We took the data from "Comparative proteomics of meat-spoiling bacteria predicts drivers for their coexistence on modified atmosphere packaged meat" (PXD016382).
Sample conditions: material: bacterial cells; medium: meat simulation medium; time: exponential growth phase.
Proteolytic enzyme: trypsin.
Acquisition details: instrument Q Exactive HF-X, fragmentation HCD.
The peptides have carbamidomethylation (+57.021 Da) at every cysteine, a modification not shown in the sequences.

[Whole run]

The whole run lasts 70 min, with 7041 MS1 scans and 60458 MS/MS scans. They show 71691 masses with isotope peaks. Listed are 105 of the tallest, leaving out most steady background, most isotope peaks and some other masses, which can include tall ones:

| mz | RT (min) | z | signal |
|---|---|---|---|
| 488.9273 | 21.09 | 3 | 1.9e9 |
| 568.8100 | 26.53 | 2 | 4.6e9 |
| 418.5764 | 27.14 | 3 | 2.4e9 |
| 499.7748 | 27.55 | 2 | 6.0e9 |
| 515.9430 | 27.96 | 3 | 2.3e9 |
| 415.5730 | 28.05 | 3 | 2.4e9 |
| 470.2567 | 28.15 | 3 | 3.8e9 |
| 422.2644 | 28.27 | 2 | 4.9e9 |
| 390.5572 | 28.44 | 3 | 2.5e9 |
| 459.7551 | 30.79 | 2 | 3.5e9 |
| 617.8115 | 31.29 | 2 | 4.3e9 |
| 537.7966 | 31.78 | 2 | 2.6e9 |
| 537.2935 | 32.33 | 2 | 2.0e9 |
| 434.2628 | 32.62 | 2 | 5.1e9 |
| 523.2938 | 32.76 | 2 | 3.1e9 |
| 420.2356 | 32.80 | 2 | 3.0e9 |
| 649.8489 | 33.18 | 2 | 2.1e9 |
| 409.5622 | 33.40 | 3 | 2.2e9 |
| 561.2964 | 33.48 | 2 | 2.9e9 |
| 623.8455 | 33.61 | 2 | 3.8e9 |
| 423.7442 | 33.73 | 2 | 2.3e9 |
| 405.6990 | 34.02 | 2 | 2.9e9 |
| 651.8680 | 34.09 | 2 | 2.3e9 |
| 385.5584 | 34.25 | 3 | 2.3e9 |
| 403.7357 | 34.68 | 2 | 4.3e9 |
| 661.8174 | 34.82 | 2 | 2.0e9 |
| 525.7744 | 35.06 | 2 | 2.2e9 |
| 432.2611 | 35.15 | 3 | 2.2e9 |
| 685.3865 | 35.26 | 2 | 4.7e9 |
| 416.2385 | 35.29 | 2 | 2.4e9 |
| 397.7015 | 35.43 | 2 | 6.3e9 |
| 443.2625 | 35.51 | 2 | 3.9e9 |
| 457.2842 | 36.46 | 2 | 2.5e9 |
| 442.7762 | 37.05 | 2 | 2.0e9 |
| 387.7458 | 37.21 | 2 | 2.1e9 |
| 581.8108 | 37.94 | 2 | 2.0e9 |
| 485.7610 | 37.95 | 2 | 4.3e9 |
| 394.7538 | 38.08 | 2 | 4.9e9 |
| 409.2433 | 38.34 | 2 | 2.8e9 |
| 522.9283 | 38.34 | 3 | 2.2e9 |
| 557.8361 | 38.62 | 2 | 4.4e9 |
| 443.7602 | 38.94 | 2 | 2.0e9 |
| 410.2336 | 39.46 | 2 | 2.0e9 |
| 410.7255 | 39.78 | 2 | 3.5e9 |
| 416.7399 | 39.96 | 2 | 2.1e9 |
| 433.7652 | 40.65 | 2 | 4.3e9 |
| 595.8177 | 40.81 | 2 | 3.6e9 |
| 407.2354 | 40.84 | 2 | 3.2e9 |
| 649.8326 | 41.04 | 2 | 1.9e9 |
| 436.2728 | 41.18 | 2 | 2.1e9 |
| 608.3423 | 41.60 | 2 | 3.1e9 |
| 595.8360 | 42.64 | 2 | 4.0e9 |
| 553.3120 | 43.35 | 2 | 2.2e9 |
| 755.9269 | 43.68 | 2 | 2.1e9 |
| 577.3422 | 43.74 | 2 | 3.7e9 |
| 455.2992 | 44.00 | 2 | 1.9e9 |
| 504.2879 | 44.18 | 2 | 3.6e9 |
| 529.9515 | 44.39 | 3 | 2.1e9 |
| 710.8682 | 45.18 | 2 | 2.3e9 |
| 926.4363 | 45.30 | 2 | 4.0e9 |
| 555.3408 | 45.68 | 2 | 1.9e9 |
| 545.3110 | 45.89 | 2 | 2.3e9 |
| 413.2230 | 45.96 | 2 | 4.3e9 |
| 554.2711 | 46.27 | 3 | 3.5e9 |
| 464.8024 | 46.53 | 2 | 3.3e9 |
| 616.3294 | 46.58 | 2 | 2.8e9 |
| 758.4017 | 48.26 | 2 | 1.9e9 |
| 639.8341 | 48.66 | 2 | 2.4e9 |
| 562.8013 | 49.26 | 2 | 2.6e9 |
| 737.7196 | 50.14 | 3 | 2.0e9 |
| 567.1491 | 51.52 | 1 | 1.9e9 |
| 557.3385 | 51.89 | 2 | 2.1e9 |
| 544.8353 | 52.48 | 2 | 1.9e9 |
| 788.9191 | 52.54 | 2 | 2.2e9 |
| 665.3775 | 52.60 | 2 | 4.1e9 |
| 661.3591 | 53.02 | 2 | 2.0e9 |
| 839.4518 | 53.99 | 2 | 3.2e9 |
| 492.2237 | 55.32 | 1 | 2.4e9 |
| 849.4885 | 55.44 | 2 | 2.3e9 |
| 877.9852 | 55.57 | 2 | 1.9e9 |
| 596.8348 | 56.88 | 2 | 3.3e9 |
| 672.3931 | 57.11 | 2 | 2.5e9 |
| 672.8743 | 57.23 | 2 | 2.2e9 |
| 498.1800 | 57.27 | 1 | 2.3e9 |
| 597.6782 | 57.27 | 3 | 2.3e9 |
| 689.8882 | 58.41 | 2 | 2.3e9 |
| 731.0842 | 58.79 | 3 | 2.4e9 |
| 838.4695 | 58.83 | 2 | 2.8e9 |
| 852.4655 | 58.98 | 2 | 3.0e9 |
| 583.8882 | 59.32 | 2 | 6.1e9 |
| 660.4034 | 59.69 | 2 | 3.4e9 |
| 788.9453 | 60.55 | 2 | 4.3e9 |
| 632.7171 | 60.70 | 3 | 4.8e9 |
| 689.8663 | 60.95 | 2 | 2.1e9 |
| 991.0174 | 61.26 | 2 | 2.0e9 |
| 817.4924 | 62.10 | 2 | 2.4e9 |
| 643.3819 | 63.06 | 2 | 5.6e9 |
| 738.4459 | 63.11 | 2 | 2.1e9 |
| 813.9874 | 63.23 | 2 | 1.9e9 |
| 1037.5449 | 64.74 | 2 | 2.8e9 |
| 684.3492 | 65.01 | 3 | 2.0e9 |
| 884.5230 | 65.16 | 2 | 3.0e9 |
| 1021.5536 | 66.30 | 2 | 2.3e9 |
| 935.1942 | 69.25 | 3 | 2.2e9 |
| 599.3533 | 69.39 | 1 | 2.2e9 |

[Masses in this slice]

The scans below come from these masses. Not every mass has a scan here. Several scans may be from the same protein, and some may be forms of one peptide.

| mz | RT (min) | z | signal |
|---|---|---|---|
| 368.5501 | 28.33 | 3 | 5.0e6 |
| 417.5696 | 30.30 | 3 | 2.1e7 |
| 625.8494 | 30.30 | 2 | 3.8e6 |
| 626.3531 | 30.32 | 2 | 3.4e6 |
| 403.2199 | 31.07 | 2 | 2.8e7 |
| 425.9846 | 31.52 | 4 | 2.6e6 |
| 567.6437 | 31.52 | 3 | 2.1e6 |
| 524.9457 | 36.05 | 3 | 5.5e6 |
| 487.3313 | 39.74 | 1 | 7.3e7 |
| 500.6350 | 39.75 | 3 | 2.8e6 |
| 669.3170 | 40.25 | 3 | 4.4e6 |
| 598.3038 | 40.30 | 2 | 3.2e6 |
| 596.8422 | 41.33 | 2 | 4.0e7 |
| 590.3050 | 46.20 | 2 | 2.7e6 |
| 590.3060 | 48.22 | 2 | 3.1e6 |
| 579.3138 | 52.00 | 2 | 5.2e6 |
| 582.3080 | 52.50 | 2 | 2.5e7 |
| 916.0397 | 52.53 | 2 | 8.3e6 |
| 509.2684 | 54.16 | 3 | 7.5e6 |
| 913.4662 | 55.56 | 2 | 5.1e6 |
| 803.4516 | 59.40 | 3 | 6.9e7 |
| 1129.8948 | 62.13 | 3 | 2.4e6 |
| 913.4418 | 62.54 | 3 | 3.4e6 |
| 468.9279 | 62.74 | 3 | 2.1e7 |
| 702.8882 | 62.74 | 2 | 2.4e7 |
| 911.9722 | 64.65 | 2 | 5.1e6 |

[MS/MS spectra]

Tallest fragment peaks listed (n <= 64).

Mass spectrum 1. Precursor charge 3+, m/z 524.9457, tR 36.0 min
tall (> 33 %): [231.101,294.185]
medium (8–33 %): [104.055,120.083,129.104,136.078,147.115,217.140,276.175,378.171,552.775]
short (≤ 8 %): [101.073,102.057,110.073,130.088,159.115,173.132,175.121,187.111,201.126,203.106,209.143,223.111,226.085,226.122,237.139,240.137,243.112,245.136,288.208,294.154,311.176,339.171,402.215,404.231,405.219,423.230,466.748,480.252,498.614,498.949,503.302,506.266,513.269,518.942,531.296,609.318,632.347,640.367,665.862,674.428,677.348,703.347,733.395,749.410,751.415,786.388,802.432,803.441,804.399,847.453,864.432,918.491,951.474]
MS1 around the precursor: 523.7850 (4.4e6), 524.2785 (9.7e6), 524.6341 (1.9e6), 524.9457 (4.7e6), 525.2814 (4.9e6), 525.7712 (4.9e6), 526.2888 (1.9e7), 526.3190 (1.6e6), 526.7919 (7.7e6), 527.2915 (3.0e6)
Fragment ions: a1 101.073, immonium E 102.057, y1 175.121, b2-NH3 226.085, b2 243.112, y2 288.208, b3-NH3 339.171, y8(2+) 466.748, parent-H2O(3+) 518.942, y4 531.296, y10(2+) 552.775, y11(2+) 609.318, y12(2+) 665.862, y6 703.347, b7-H2O 751.415, y7-H2O 786.388, y7 804.399
Potential peptides:
1. QNLLGDKTGDNEIR, 0.99
Protein: Transcriptional regulator CtsR (CNY62_06325, A0A291C1A4)
Likely also present: VSMTEVAGTR, 2+, precursor 525.77. Ions: b2 187.111, y4 404.231, y5 503.302, y6 632.347, y7 733.395, y8 864.432, y9 951.474

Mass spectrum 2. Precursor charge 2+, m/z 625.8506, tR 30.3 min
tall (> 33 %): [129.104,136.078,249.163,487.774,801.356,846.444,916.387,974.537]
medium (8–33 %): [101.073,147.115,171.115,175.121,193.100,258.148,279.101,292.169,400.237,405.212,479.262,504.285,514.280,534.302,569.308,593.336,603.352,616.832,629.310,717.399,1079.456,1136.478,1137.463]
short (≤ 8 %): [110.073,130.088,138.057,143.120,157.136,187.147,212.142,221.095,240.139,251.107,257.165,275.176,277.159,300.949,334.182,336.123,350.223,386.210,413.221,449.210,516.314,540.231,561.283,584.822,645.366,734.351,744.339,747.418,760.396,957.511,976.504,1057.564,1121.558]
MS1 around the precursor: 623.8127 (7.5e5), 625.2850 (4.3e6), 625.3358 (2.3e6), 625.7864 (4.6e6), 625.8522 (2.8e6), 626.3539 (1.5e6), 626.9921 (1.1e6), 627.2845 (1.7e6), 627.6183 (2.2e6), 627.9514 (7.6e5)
Fragment ions: immonium Y 136.078, y1 175.121, internal-KE-H2O 240.139, a2 249.163, internal-KE 258.148, b2 277.159, internal-YK 292.169, y3 405.212, y8-NH3(2+) 479.262, y8(2+) 487.774, y4 504.285, b4 534.302, y9(2+) 569.308, y5 603.352, y6 717.399, b6 747.418, y7 846.444, y8-NH3 957.511, y8 974.537
Potential peptides:
1. LYKENVVTER, 0.99
Protein: Transcriptional regulator CtsR (CNY62_06325, A0A291C1A4)
Likely also present: LGYDGDDNPQR, 2+, precursor 625.28. Ions: b2 171.115, b3 334.182, y3 400.237, b4 449.210, y4 514.280, y5 629.310, y6 744.339, y7 801.356, y8 916.387, y9 1079.456, y10 1136.478

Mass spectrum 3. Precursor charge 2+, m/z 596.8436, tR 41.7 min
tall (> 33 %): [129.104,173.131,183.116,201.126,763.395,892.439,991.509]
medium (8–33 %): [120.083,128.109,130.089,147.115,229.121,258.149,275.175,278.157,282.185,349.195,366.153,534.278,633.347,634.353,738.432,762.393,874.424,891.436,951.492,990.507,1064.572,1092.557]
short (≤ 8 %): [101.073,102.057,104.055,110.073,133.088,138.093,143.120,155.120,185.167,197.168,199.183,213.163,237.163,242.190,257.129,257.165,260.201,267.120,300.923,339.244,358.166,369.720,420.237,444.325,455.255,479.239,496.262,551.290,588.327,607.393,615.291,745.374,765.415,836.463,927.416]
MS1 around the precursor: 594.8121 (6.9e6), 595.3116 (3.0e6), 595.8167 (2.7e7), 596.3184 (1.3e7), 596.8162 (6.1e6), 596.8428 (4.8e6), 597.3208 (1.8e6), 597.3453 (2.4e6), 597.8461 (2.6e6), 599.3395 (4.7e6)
Fragment ions: immonium Q 101.073, immonium E 102.057, immonium F 120.083, y1-H2O 129.104, y1-NH3 130.089, y1 147.115, b2 242.190, y2-H2O 257.165, y2-NH3 258.149, y2 275.175, y4 551.290, parent-NH3(2+) 588.327, y7 836.463, y8 951.492, y9 1064.572
Potential peptides:
1. KIDATLFEQK, 0.90
Protein: Phosphoserine phosphatase (CNY62_07885, A0A1D2JVZ4)
Likely also present: VTVEEVNAAMK, 2+, precursor 595.82. Ions: b2 201.126, y2 278.157, y3 349.195, y5 534.278, y6 633.347, y7 762.393, y8 891.436, y9 990.507

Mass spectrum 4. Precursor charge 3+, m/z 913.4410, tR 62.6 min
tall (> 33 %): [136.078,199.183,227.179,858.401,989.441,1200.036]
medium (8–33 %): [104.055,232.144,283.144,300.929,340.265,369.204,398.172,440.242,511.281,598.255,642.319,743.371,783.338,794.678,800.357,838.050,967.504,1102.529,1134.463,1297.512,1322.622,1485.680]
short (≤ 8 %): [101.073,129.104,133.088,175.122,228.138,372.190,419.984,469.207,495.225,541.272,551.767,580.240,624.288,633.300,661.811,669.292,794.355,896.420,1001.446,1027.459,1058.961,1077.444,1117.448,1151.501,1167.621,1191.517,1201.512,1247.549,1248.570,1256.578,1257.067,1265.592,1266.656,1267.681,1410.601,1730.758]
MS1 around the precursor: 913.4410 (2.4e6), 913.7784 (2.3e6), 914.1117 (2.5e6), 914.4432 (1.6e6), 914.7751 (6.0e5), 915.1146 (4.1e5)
Fragment ions: immonium Q 101.073, immonium M 104.055, immonium Y 136.078, y1 175.122, a2 199.183, b2 227.179, y2 232.144, internal-PGQ 283.144, b3 340.265, y3 369.204, y7(2+) 372.190, internal-PGQD 398.172, y4 440.242, internal-PGQDA 469.207, y9(2+) 495.225, y5 511.281, y10(2+) 551.767, internal-PGQDAE 598.255, y11(2+) 633.300, y6 642.319, y12(2+) 661.811, y7 743.371, y14-NH3(2+) 800.357, y23(3+) 838.050, y8 858.401, y9 989.441, y18(2+) 1001.446, y19(2+) 1058.961, y10 1102.529, y21(2+) 1151.501, y22-NH3(2+) 1191.517, y22(2+) 1200.036, y11-NH3 1248.570, y23(2+) 1256.578, y11 1265.592, y12 1322.622, y13 1485.680, y15 1730.758
Potential peptides:
1. LILPGQDAEANMYGYLMDTMAAHGR, 0.99
Protein: Heme chaperone HemW (hemN, A0A1D2LDX4)

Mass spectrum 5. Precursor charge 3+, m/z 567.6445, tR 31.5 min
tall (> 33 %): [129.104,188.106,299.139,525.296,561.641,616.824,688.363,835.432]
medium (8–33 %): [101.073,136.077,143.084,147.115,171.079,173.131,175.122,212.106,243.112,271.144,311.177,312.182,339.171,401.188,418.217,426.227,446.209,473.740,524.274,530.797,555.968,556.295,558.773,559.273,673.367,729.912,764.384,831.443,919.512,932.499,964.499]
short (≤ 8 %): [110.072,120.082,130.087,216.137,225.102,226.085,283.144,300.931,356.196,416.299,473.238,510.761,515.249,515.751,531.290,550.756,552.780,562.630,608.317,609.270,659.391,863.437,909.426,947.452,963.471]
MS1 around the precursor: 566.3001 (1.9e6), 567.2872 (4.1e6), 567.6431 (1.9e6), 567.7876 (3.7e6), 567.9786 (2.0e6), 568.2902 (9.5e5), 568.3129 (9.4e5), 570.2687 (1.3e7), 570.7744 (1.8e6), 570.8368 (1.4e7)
Relative to scan 1, the neutral mass is about 128.10 Da heavier. Recurring here: that scan's b2. Shifted by that mass, divided by the ion's charge: that scan's y2 to 416.299 (y3 here), y4 to 659.391 (y5 here), y6 to 831.443 (y7 here), y7 to 932.499 (y8 here), y8(2+) to 530.797 (y9(2+) here).
Fragment ions: a1 101.073, y1-H2O 129.104, y1-NH3 130.087, y1 147.115, b2-H2O 225.102, b2-NH3 226.085, b2 243.112, b3-NH3 339.171, b3 356.196, y3 416.299, y9(2+) 530.797, parent-H2O(3+) 561.641, y11(2+) 616.824, y5 659.391, y12(2+) 673.367, y13(2+) 729.912, y7 831.443, y8 932.499
Potential peptides:
1. QNLLGDKTGDNEIRK, 0.99
Protein: Transcriptional regulator CtsR (CNY62_06325, A0A291C1A4)

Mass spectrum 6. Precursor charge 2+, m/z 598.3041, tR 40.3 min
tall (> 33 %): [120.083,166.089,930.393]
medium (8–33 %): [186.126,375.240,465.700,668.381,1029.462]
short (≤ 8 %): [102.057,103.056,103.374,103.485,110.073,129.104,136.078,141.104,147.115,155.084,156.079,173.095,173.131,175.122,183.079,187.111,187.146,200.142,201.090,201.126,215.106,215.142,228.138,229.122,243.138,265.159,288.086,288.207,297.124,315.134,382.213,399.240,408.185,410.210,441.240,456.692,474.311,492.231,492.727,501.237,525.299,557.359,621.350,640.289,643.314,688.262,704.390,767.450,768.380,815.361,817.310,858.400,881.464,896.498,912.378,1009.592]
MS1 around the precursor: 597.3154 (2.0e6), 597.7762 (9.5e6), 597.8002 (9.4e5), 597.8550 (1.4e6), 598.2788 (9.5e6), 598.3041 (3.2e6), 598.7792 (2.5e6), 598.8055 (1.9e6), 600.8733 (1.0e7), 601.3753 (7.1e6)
Fragment ions: a1 102.057, a2 173.095, y1 175.122, b2-H2O 183.079, b2 201.090, y2 288.207, b3-H2O 297.124, b3 315.134, y3 375.240, b4-H2O 410.210, y7(2+) 441.240, y4 474.311, y5 621.350, y6-CH4SO 704.390, y6 768.380, y7 881.464
Potential peptides:
1. EANLM[+15.9949]M[+15.9949]VSLR, 0.90
Protein: Transcriptional regulator CtsR (CNY62_06325, A0A291C1A4)

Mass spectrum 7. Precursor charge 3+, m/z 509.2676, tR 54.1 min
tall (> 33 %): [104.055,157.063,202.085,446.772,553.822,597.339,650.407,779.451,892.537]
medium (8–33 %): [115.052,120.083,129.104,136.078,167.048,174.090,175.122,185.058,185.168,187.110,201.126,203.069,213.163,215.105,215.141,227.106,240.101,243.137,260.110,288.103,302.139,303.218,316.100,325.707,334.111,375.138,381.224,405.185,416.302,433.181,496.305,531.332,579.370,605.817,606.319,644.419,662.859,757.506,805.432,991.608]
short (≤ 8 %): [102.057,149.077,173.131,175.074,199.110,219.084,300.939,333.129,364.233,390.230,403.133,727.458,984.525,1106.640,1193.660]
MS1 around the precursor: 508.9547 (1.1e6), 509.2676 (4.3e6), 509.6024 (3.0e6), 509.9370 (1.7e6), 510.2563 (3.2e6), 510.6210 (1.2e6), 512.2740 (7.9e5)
Fragment ions: immonium E 102.057, immonium M 104.055, immonium Y 136.078, a2 174.090, internal-SD-CO 175.074, y1 175.122, b2-NH3 185.058, internal-VI-CO 185.168, internal-DV-CO 187.110, b2 202.085, internal-SD 203.069, internal-VI 213.163, internal-DV 215.105, internal-IE-CO 215.141, internal-MS 219.084, internal-IE 243.137, internal-SDV 302.139, y2 303.218, b3-NH3 316.100, y5(2+) 325.707, b3 333.129, internal-MSD 334.111, y6-H2O(2+) 381.224, y6(2+) 390.230, b4-NH3 403.133, y3 416.302, internal-MSDV 433.181, y7(2+) 446.772, y8(2+) 496.305, y9(2+) 553.822, y4 579.370, y10(2+) 597.339, y5 650.407, y11(2+) 662.859, y6 779.451, y7 892.537, y8 991.608, y9 1106.640, y10 1193.660
Potential peptides:
1. SNMSDVIEAYIKR, 0.99
Protein: Transcriptional regulator CtsR (CNY62_06325, A0A291C1A4)

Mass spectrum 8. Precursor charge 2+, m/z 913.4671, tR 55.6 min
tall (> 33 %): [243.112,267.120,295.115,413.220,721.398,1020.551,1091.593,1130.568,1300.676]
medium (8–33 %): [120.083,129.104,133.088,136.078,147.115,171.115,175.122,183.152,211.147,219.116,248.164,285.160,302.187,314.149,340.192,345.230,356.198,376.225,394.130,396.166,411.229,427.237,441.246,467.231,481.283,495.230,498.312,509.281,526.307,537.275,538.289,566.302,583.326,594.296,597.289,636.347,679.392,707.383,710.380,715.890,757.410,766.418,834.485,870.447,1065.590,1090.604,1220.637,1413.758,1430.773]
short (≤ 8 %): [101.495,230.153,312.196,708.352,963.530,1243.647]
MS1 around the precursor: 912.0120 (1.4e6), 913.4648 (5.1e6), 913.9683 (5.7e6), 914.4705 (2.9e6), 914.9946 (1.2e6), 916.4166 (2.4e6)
Fragment ions: immonium F 120.083, y1-H2O 129.104, immonium Y 136.078, y1 147.115, y2-H2O 230.153, y2 248.164, a2 267.120, b2 295.115, internal-TPL 312.196, internal-PLE 340.192, y3 376.225, b3 396.166, internal-PLEA 411.229, y13-NH3(2+) 707.383, y13(2+) 715.890, y6 721.398, y14-H2O(2+) 757.410, y14(2+) 766.418, y7 834.485, y8 963.530, y9 1020.551, y10 1091.593, y11 1220.637, y13-NH3 1413.758, y13 1430.773
Potential peptides:
1. YMTPLEAGELPTFQTK, 0.99
Protein: Heme chaperone HemW (hemN, A0A1D2LDX4)
Likely also present: VANQIGIPYYAVNFEK, 2+, precursor 913.49. Ions: b2 171.115, b3 285.160, b4 413.220, b5 526.307, y4 537.275, b6 583.326, y5 636.347, y7 870.447, y9 1130.568, y10 1243.647, y11 1300.676

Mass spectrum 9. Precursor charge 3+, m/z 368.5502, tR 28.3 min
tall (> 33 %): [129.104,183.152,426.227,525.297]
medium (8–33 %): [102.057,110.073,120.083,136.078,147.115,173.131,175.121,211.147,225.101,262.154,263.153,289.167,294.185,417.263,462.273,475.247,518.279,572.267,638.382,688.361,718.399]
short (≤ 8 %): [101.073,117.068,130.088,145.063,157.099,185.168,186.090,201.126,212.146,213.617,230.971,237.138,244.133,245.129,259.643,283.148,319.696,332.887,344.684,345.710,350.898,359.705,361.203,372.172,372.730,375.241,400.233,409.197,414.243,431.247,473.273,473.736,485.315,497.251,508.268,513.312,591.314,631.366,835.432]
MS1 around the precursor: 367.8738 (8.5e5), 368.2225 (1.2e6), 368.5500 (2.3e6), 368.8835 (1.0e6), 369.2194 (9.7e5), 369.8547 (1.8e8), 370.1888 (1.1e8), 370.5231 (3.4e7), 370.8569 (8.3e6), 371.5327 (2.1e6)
Fragment ions: immonium H 110.073, immonium F 120.083, y1-H2O 129.104, y1-NH3 130.088, y1 147.115, y4(2+) 259.643, y2 294.185, y6(2+) 359.705, y7-H2O(2+) 400.233, y3 431.247, b5 473.273, y4 518.279, y5 631.366, y6 718.399
Potential peptides:
1. TKGVSISHFK, 0.99
Protein: Heme chaperone HemW (hemN, A0A1D2LDX4)

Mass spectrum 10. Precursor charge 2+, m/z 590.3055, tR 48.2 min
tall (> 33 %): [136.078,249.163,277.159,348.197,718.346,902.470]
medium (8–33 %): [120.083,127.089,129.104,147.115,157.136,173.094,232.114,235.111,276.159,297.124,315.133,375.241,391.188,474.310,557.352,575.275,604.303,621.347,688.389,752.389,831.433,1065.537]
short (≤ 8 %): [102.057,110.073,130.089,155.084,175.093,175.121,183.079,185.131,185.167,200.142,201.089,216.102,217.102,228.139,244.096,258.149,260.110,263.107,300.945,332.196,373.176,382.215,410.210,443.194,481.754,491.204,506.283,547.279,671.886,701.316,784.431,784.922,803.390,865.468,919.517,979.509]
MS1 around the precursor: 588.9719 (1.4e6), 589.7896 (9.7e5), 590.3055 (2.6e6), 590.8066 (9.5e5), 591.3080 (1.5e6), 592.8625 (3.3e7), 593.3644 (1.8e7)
Against scan 6, the neutral mass is about 16.00 Da lighter. Recurring here: that scan's b2, b3, y1, y3, y4 and y5. Moved by the same mass: scan 6's y6 to 752.389, y7 to 865.468.
Fragment ions: a1 102.057, a2 173.094, y1 175.121, b2-H2O 183.079, b2 201.089, b3-H2O 297.124, b3 315.133, y3 375.241, b4-H2O 410.210, y4 474.310, y8-NH3(2+) 481.754, y5-CH4SO 557.352, y5 621.347, y6-CH4SO 688.389, y6 752.389, y7 865.468
Potential peptides:
1. EANLMM[+15.9949]VSLR, 0.98
Protein: Transcriptional regulator CtsR (CNY62_06325, A0A291C1A4)
Likely also present: FDIDIPSDEK, 2+, precursor 589.79. Ions: y1 147.115, b2 263.107, y2 276.159, y3 391.188, y5 575.275, b5 604.303, y7 803.390

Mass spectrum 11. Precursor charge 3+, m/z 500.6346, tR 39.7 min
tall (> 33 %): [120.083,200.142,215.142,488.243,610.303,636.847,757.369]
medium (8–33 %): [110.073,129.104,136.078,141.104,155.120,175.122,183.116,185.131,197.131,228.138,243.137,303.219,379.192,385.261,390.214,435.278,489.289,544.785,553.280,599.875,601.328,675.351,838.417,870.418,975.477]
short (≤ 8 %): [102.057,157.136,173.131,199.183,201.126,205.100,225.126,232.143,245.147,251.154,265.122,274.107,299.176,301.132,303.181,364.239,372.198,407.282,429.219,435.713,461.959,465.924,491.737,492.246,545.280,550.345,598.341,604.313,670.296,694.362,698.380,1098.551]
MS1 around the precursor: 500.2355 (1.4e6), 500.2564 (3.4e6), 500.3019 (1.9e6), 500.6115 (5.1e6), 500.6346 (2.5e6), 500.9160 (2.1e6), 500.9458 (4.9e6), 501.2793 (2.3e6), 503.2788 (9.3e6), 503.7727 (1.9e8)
Fragment ions: none made
Potential peptides: unidentified

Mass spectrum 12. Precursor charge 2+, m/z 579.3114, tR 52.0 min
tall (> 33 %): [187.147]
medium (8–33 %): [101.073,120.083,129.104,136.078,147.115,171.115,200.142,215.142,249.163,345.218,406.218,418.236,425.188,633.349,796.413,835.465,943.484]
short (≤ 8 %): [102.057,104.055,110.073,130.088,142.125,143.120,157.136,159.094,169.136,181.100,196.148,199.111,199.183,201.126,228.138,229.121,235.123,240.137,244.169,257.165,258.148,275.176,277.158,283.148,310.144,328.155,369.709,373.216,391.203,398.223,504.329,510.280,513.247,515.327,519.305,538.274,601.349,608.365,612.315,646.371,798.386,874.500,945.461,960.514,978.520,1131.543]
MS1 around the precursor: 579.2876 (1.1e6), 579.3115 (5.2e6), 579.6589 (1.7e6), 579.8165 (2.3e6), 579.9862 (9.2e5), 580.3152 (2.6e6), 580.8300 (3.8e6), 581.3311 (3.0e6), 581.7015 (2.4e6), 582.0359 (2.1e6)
Fragment ions: immonium Q 101.073, immonium M 104.055, immonium F 120.083, y1-H2O 129.104, y1-NH3 130.088, immonium Y 136.078, y1 147.115, a2 187.147, internal-NL-CO 200.142, b2 215.142, internal-NL 228.138, y2-H2O 257.165, y2-NH3 258.148, y2 275.176, internal-YNL 391.203, y3 406.218, internal-FYN 425.188, y4 519.305, internal-IFYN 538.274, y5 633.349, y6 796.413, y7 943.484
Potential peptides:
1. TIFYNLMQK, 0.99
Protein: Heme chaperone HemW (hemN, A0A1D2LDX4)
Likely also present: IYPTEWFGEVDNHK, 3+, precursor 578.95. Ions: b2 277.158, y3 398.223, y4 513.247, y5 612.315, y7 798.386, y8 945.461, y9 1131.543

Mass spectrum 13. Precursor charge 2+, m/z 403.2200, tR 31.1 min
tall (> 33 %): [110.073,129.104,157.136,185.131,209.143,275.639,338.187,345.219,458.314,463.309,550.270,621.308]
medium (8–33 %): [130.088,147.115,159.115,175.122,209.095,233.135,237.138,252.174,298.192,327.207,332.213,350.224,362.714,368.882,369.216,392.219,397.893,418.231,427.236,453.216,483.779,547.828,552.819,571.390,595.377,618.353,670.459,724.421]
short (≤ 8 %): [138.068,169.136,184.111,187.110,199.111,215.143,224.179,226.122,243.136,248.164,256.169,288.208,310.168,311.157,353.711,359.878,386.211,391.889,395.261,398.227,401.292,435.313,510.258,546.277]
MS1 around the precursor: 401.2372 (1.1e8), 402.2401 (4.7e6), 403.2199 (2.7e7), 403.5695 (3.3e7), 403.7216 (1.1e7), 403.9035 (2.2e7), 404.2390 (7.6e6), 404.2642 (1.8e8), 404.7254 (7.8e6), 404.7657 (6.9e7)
Fragment ions: a2 157.136, y1 175.122, b2 185.131, b3 256.169, y4(2+) 275.639, y5(2+) 311.157, y2 338.187, y3 453.216, y4 550.270, y5 621.308
Potential peptides:
1. AIAPDYR, 0.90
Protein: Phosphoserine phosphatase (CNY62_07885, A0A1D2JVZ4)
Likely also present: NKLEEHGLLR, 3+, precursor 403.57. Ions: y2 288.208, y3 401.292, y4 458.314, y5 595.377, y6 724.421

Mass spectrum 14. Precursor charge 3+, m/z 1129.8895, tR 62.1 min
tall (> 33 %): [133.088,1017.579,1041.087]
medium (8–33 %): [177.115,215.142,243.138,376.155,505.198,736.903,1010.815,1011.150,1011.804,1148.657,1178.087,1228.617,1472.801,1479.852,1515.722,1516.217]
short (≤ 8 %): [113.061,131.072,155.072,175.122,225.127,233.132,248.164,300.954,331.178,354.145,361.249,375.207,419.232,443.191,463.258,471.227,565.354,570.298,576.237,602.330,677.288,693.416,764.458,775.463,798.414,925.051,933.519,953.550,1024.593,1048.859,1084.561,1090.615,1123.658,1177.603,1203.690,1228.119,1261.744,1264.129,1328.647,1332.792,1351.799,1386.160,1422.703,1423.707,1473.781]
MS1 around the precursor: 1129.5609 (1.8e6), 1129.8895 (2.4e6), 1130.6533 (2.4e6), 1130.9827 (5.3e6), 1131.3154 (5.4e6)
Fragment ions: y1 175.122, a2 215.142, b2-H2O 225.127, b2 243.138, y13(2+) 736.903, y6 775.463, y27(3+) 1011.150, y9 1090.615, y21(2+) 1178.087, y10 1203.690, y23(2+) 1264.129, y24(2+) 1328.647, y25(2+) 1386.160, y13 1472.801, y27(2+) 1516.217
Potential peptides:
1. ELLPYDEATGEFSFEAN[+0.9840]PGDLSLDKLEVMR via the M+1 peak, 0.90
Protein: Heme chaperone HemW (hemN, A0A1D2LDX4)

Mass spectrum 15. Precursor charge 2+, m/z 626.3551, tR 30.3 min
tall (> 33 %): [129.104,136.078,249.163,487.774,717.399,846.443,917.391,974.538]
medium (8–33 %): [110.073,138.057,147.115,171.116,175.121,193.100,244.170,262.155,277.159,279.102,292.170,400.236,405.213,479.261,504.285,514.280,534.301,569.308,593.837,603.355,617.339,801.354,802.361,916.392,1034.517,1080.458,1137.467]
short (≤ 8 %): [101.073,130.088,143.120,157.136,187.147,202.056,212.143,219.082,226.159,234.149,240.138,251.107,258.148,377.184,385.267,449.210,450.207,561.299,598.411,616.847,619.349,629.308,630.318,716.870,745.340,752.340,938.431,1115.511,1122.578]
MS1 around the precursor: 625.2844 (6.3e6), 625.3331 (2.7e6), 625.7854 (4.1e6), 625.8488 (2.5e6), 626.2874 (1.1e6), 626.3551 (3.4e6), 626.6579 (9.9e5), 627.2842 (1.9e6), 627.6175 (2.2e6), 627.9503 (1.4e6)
Fragment ions: immonium Y 136.078, y1 175.121, internal-KE-H2O 240.138, a2 249.163, internal-KE 258.148, b2 277.159, internal-YK 292.170, y3 405.213, y8-NH3(2+) 479.261, y8(2+) 487.774, y4 504.285, b4 534.301, y9(2+) 569.308, y5 603.355, parent-H2O(2+) 616.847, parent-NH3(2+) 617.339, y6 717.399, y7 846.443, y8 974.538
Potential peptides:
1. LYKENVVTER via the M+1 peak, 0.99
Protein: Transcriptional regulator CtsR (CNY62_06325, A0A291C1A4)

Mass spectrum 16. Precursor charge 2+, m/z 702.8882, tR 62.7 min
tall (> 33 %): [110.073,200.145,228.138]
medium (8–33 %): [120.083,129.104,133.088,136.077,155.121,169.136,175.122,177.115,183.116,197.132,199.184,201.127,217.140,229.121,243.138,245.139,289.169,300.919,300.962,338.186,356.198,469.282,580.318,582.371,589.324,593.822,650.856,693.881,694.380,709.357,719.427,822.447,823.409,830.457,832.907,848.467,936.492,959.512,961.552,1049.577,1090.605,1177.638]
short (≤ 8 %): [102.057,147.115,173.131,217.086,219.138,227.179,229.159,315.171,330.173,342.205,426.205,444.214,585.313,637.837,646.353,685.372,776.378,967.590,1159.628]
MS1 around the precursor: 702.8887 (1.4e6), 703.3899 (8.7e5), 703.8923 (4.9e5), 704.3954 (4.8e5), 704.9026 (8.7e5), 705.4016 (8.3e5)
Fragment ions: immonium E 102.057, immonium H 110.073, internal-LL-CO 199.184, a2 200.145, y2-H2O 201.127, internal-SE 217.086, y2 219.138, internal-LL 227.179, b2 228.138, internal-EL 243.138, b3 315.171, internal-LSE 330.173, y3-H2O 338.186, y3 356.198, b4-H2O 426.205, b4 444.214, y4 469.282, y10-H2O(2+) 580.318, y5 582.371, b10-NH3(2+) 585.313, y10(2+) 589.324, b10(2+) 593.822, parent-H2O(2+) 693.881, parent-NH3(2+) 694.380, y6 719.427, b7 823.409, y7-H2O 830.457, y7 848.467, b8 936.492, y8 961.552, b9 1049.577, y9 1090.605, y10-H2O 1159.628, y10 1177.638
Potential peptides:
1. NLSELEHLLHSI, 0.99
Protein: Phosphoserine phosphatase (CNY62_07885, A0A1D2JVZ4)

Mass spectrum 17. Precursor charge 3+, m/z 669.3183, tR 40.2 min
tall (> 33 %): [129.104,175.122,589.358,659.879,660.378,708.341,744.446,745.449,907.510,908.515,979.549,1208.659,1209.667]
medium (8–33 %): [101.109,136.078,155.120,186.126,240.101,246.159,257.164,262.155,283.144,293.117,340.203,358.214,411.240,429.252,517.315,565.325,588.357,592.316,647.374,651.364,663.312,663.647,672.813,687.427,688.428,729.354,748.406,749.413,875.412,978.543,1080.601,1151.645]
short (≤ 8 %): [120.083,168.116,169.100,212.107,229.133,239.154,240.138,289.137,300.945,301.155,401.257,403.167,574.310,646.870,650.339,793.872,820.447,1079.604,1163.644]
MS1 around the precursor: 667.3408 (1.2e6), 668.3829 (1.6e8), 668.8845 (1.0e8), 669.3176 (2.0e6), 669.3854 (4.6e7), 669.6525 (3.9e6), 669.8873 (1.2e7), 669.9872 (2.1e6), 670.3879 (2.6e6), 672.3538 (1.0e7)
Fragment ions: immonium K 101.109, immonium F 120.083, immonium Y 136.078, y1 175.122, a2 229.133, b2-NH3 240.101, y2 262.155, b3-NH3 403.167, parent-H2O(3+) 663.312, parent-NH3(3+) 663.647, y11(2+) 672.813, y6 708.341, y12(2+) 729.354, y13(2+) 793.872, y14(2+) 875.412
Potential peptides:
1. QQYEISNFCKPGYESR, 0.90
Protein: Heme chaperone HemW (hemN, A0A1D2LDX4)
Likely also present: KGATAYGVASALAR, 2+, precursor 668.38. Ions: b2 186.126, y2 246.159, b3 257.164, b4 358.214, b5 429.252, y5 517.315, y6 588.357, b6 592.316, y7 687.427, y8 744.446, b8 748.406, y9 907.510, y11 1079.604

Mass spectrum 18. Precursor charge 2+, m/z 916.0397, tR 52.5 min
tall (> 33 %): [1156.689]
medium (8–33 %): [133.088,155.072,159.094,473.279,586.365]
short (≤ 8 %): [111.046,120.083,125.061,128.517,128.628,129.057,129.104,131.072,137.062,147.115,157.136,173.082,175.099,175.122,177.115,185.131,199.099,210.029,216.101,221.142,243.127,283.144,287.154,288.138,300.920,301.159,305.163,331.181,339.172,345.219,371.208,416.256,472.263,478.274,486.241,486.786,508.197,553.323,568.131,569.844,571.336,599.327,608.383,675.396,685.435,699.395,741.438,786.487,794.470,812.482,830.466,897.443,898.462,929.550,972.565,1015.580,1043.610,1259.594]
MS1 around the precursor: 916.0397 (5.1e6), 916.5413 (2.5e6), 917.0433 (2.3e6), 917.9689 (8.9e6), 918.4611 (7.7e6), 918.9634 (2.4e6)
Fragment ions: none made
Potential peptides: unknown

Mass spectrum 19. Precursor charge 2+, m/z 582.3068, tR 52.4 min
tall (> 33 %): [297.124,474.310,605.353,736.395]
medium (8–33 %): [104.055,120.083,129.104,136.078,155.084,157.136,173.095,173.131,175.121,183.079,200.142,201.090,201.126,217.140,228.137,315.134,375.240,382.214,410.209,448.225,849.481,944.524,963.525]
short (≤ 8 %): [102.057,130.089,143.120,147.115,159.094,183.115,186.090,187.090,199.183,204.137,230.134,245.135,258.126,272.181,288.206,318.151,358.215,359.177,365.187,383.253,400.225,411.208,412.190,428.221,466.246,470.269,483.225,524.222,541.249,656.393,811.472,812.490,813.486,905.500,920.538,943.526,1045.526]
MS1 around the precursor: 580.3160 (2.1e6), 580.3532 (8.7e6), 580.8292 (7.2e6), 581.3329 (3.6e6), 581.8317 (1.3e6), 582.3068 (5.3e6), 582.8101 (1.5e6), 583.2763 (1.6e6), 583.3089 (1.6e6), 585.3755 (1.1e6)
Compared with scan 10, the neutral mass is about 16.00 Da lighter. Shared peaks include scan 10's b2, b3, y1, y3 and y4. Shifted by that mass: scan 10's y5 to 605.353, y6 to 736.395, y7 to 849.481.
Fragment ions: a1 102.057, immonium M 104.055, a2 173.095, internal-SL-CO 173.131, y1 175.121, b2-H2O 183.079, internal-SL-H2O 183.115, internal-AN 186.090, internal-NL-CO 200.142, b2 201.090, internal-SL 201.126, internal-LM-CO 217.140, internal-NL 228.137, internal-LM 245.135, y2 288.206, b3-H2O 297.124, b3 315.134, internal-MVS 318.151, y3-NH3 358.215, y3 375.240, a4 400.225, b4-H2O 410.209, b4 428.221, y4 474.310, b5-H2O 541.249, y5 605.353, y6 736.395, y7 849.481, y8 963.525
Potential peptides:
1. EANLMMVSLR, 0.99
Protein: Transcriptional regulator CtsR (CNY62_06325, A0A291C1A4)

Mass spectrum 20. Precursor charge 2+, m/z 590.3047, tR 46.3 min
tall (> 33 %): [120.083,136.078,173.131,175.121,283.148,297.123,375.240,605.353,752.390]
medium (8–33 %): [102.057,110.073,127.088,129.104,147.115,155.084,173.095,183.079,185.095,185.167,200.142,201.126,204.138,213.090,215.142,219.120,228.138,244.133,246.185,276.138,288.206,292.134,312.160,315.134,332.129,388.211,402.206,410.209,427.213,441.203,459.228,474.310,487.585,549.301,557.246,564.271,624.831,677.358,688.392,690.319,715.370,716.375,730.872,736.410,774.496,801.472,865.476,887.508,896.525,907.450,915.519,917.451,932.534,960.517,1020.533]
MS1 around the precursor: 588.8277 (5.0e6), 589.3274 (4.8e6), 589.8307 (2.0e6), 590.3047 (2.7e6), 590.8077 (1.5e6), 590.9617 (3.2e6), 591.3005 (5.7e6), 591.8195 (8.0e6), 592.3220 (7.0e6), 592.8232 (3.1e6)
Same precursor as scan 10, but 2 min earlier. A modification may sit on another residue here, which would move the fragments between the two sites. Shared peaks include scan 10's b3, y1, y3, y4, y6 and y7.
Fragment ions: a1 102.057, a2 173.095, y1 175.121, b2-H2O 183.079, y2 288.206, b3-H2O 297.123, b3 315.134, y3 375.240, b4-H2O 410.209, y4 474.310, b5-H2O 557.246, y5 605.353, y6-CH4SO 688.392, y6 752.390, y7-CH4SO 801.472, y7 865.476, y8-CH4SO 915.519
Potential peptides:
1. EANLM[+15.9949]MVSLR, 0.99
Protein: Transcriptional regulator CtsR (CNY62_06325, A0A291C1A4)
Likely also present: YFPDVEITELHHDR, 3+, precursor 590.96. Ions: y3 427.213, y4 564.271, y5 677.358, y7 907.450, y8 1020.533

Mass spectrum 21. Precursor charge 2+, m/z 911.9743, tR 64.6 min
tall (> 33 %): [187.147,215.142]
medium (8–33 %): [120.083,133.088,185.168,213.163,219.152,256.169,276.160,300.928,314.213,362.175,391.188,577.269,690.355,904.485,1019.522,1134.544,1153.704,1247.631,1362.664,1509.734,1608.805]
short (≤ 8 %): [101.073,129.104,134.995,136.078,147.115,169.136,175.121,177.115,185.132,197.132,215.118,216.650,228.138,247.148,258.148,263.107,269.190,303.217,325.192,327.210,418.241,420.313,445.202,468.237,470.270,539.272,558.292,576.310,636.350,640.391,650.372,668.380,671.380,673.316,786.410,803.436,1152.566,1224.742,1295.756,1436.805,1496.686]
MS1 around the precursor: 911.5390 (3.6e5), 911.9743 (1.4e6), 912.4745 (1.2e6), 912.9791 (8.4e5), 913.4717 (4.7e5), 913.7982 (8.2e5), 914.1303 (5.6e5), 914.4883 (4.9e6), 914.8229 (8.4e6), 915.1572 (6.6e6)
Fragment ions: immonium F 120.083, y1-H2O 129.104, y1 147.115, internal-IV-CO 185.168, a2 187.147, b2-H2O 197.132, internal-IV 213.163, b2 215.142, internal-VF-CO 219.152, internal-VF 247.148, y2-H2O 258.148, internal-FD 263.107, y2 276.160, b3 314.213, internal-VFD 362.175, y3 391.188, internal-LDDT 445.202, b5 576.310, y4 577.269, b6-H2O 671.380, y5 690.355, b7-H2O 786.410, y6 803.436, y7 904.485, y8 1019.522, y9 1134.544, y10 1247.631, y11 1362.664, y12 1509.734, y13 1608.805
Potential peptides:
1. TIVFDLDDTLLWDEK, 0.99
Protein: Phosphoserine phosphatase (CNY62_07885, A0A1D2JVZ4)

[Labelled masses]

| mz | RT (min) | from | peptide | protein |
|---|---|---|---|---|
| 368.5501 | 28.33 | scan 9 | TKGVSISHFK | hemN |
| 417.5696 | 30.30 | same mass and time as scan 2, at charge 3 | LYKENVVTER | Transcriptional regulator CtsR (A0A291C1A4) |
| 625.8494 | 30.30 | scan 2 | LYKENVVTER | Transcriptional regulator CtsR (A0A291C1A4) |
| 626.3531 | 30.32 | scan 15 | LYKENVVTER via the M+1 peak | Transcriptional regulator CtsR (A0A291C1A4) |
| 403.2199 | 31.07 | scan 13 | AIAPDYR | Phosphoserine phosphatase (A0A1D2JVZ4) |
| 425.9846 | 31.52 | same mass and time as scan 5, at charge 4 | QNLLGDKTGDNEIRK | Transcriptional regulator CtsR (A0A291C1A4) |
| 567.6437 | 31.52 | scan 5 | QNLLGDKTGDNEIRK | Transcriptional regulator CtsR (A0A291C1A4) |
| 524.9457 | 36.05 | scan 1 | QNLLGDKTGDNEIR | Transcriptional regulator CtsR (A0A291C1A4) |
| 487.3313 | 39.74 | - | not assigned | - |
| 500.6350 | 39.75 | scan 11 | not assigned | - |
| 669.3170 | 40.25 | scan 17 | QQYEISNFCKPGYESR | hemN |
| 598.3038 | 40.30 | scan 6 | EANLM[+15.9949]M[+15.9949]VSLR | Transcriptional regulator CtsR (A0A291C1A4) |
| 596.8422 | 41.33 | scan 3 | KIDATLFEQK | Phosphoserine phosphatase (A0A1D2JVZ4) |
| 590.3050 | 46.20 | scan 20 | EANLM[+15.9949]MVSLR | Transcriptional regulator CtsR (A0A291C1A4) |
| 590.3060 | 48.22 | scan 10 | EANLMM[+15.9949]VSLR | Transcriptional regulator CtsR (A0A291C1A4) |
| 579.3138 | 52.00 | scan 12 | TIFYNLMQK | hemN |
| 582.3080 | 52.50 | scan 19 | EANLMMVSLR | Transcriptional regulator CtsR (A0A291C1A4) |
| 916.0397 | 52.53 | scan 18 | not assigned | - |
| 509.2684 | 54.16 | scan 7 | SNMSDVIEAYIKR | Transcriptional regulator CtsR (A0A291C1A4) |
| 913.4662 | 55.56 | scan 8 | YMTPLEAGELPTFQTK | hemN |
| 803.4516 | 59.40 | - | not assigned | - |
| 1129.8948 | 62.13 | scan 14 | ELLPYDEATGEFSFEAN[+0.9840]PGDLSLDKLEVMR via the M+1 peak | hemN |
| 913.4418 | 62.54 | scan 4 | LILPGQDAEANMYGYLMDTMAAHGR | hemN |
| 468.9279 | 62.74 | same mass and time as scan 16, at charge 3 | NLSELEHLLHSI | Phosphoserine phosphatase (A0A1D2JVZ4) |
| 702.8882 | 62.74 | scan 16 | NLSELEHLLHSI | Phosphoserine phosphatase (A0A1D2JVZ4) |
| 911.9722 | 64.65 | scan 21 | TIVFDLDDTLLWDEK | Phosphoserine phosphatase (A0A1D2JVZ4) |

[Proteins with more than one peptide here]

- Scans 1, 2, 5, 6, 7, 10, 15, 19 and 20: 5 peptides of Transcriptional regulator CtsR (CNY62_06325, A0A291C1A4). These scans cover residues 4-16 and 106-140 of its 154 residues.
- Scans 3, 13, 16 and 21: 4 peptides of Phosphoserine phosphatase (CNY62_07885, A0A1D2JVZ4). These scans cover residues 5-19, 37-46, 91-97 and 251-262 of its 262 residues.
- Scans 4, 8, 9, 12, 14 and 17: 6 peptides of Heme chaperone HemW (hemN, A0A1D2LDX4). These scans cover residues 80-109, 197-205, 208-248, 284-299 and 318-327 of its 379 residues.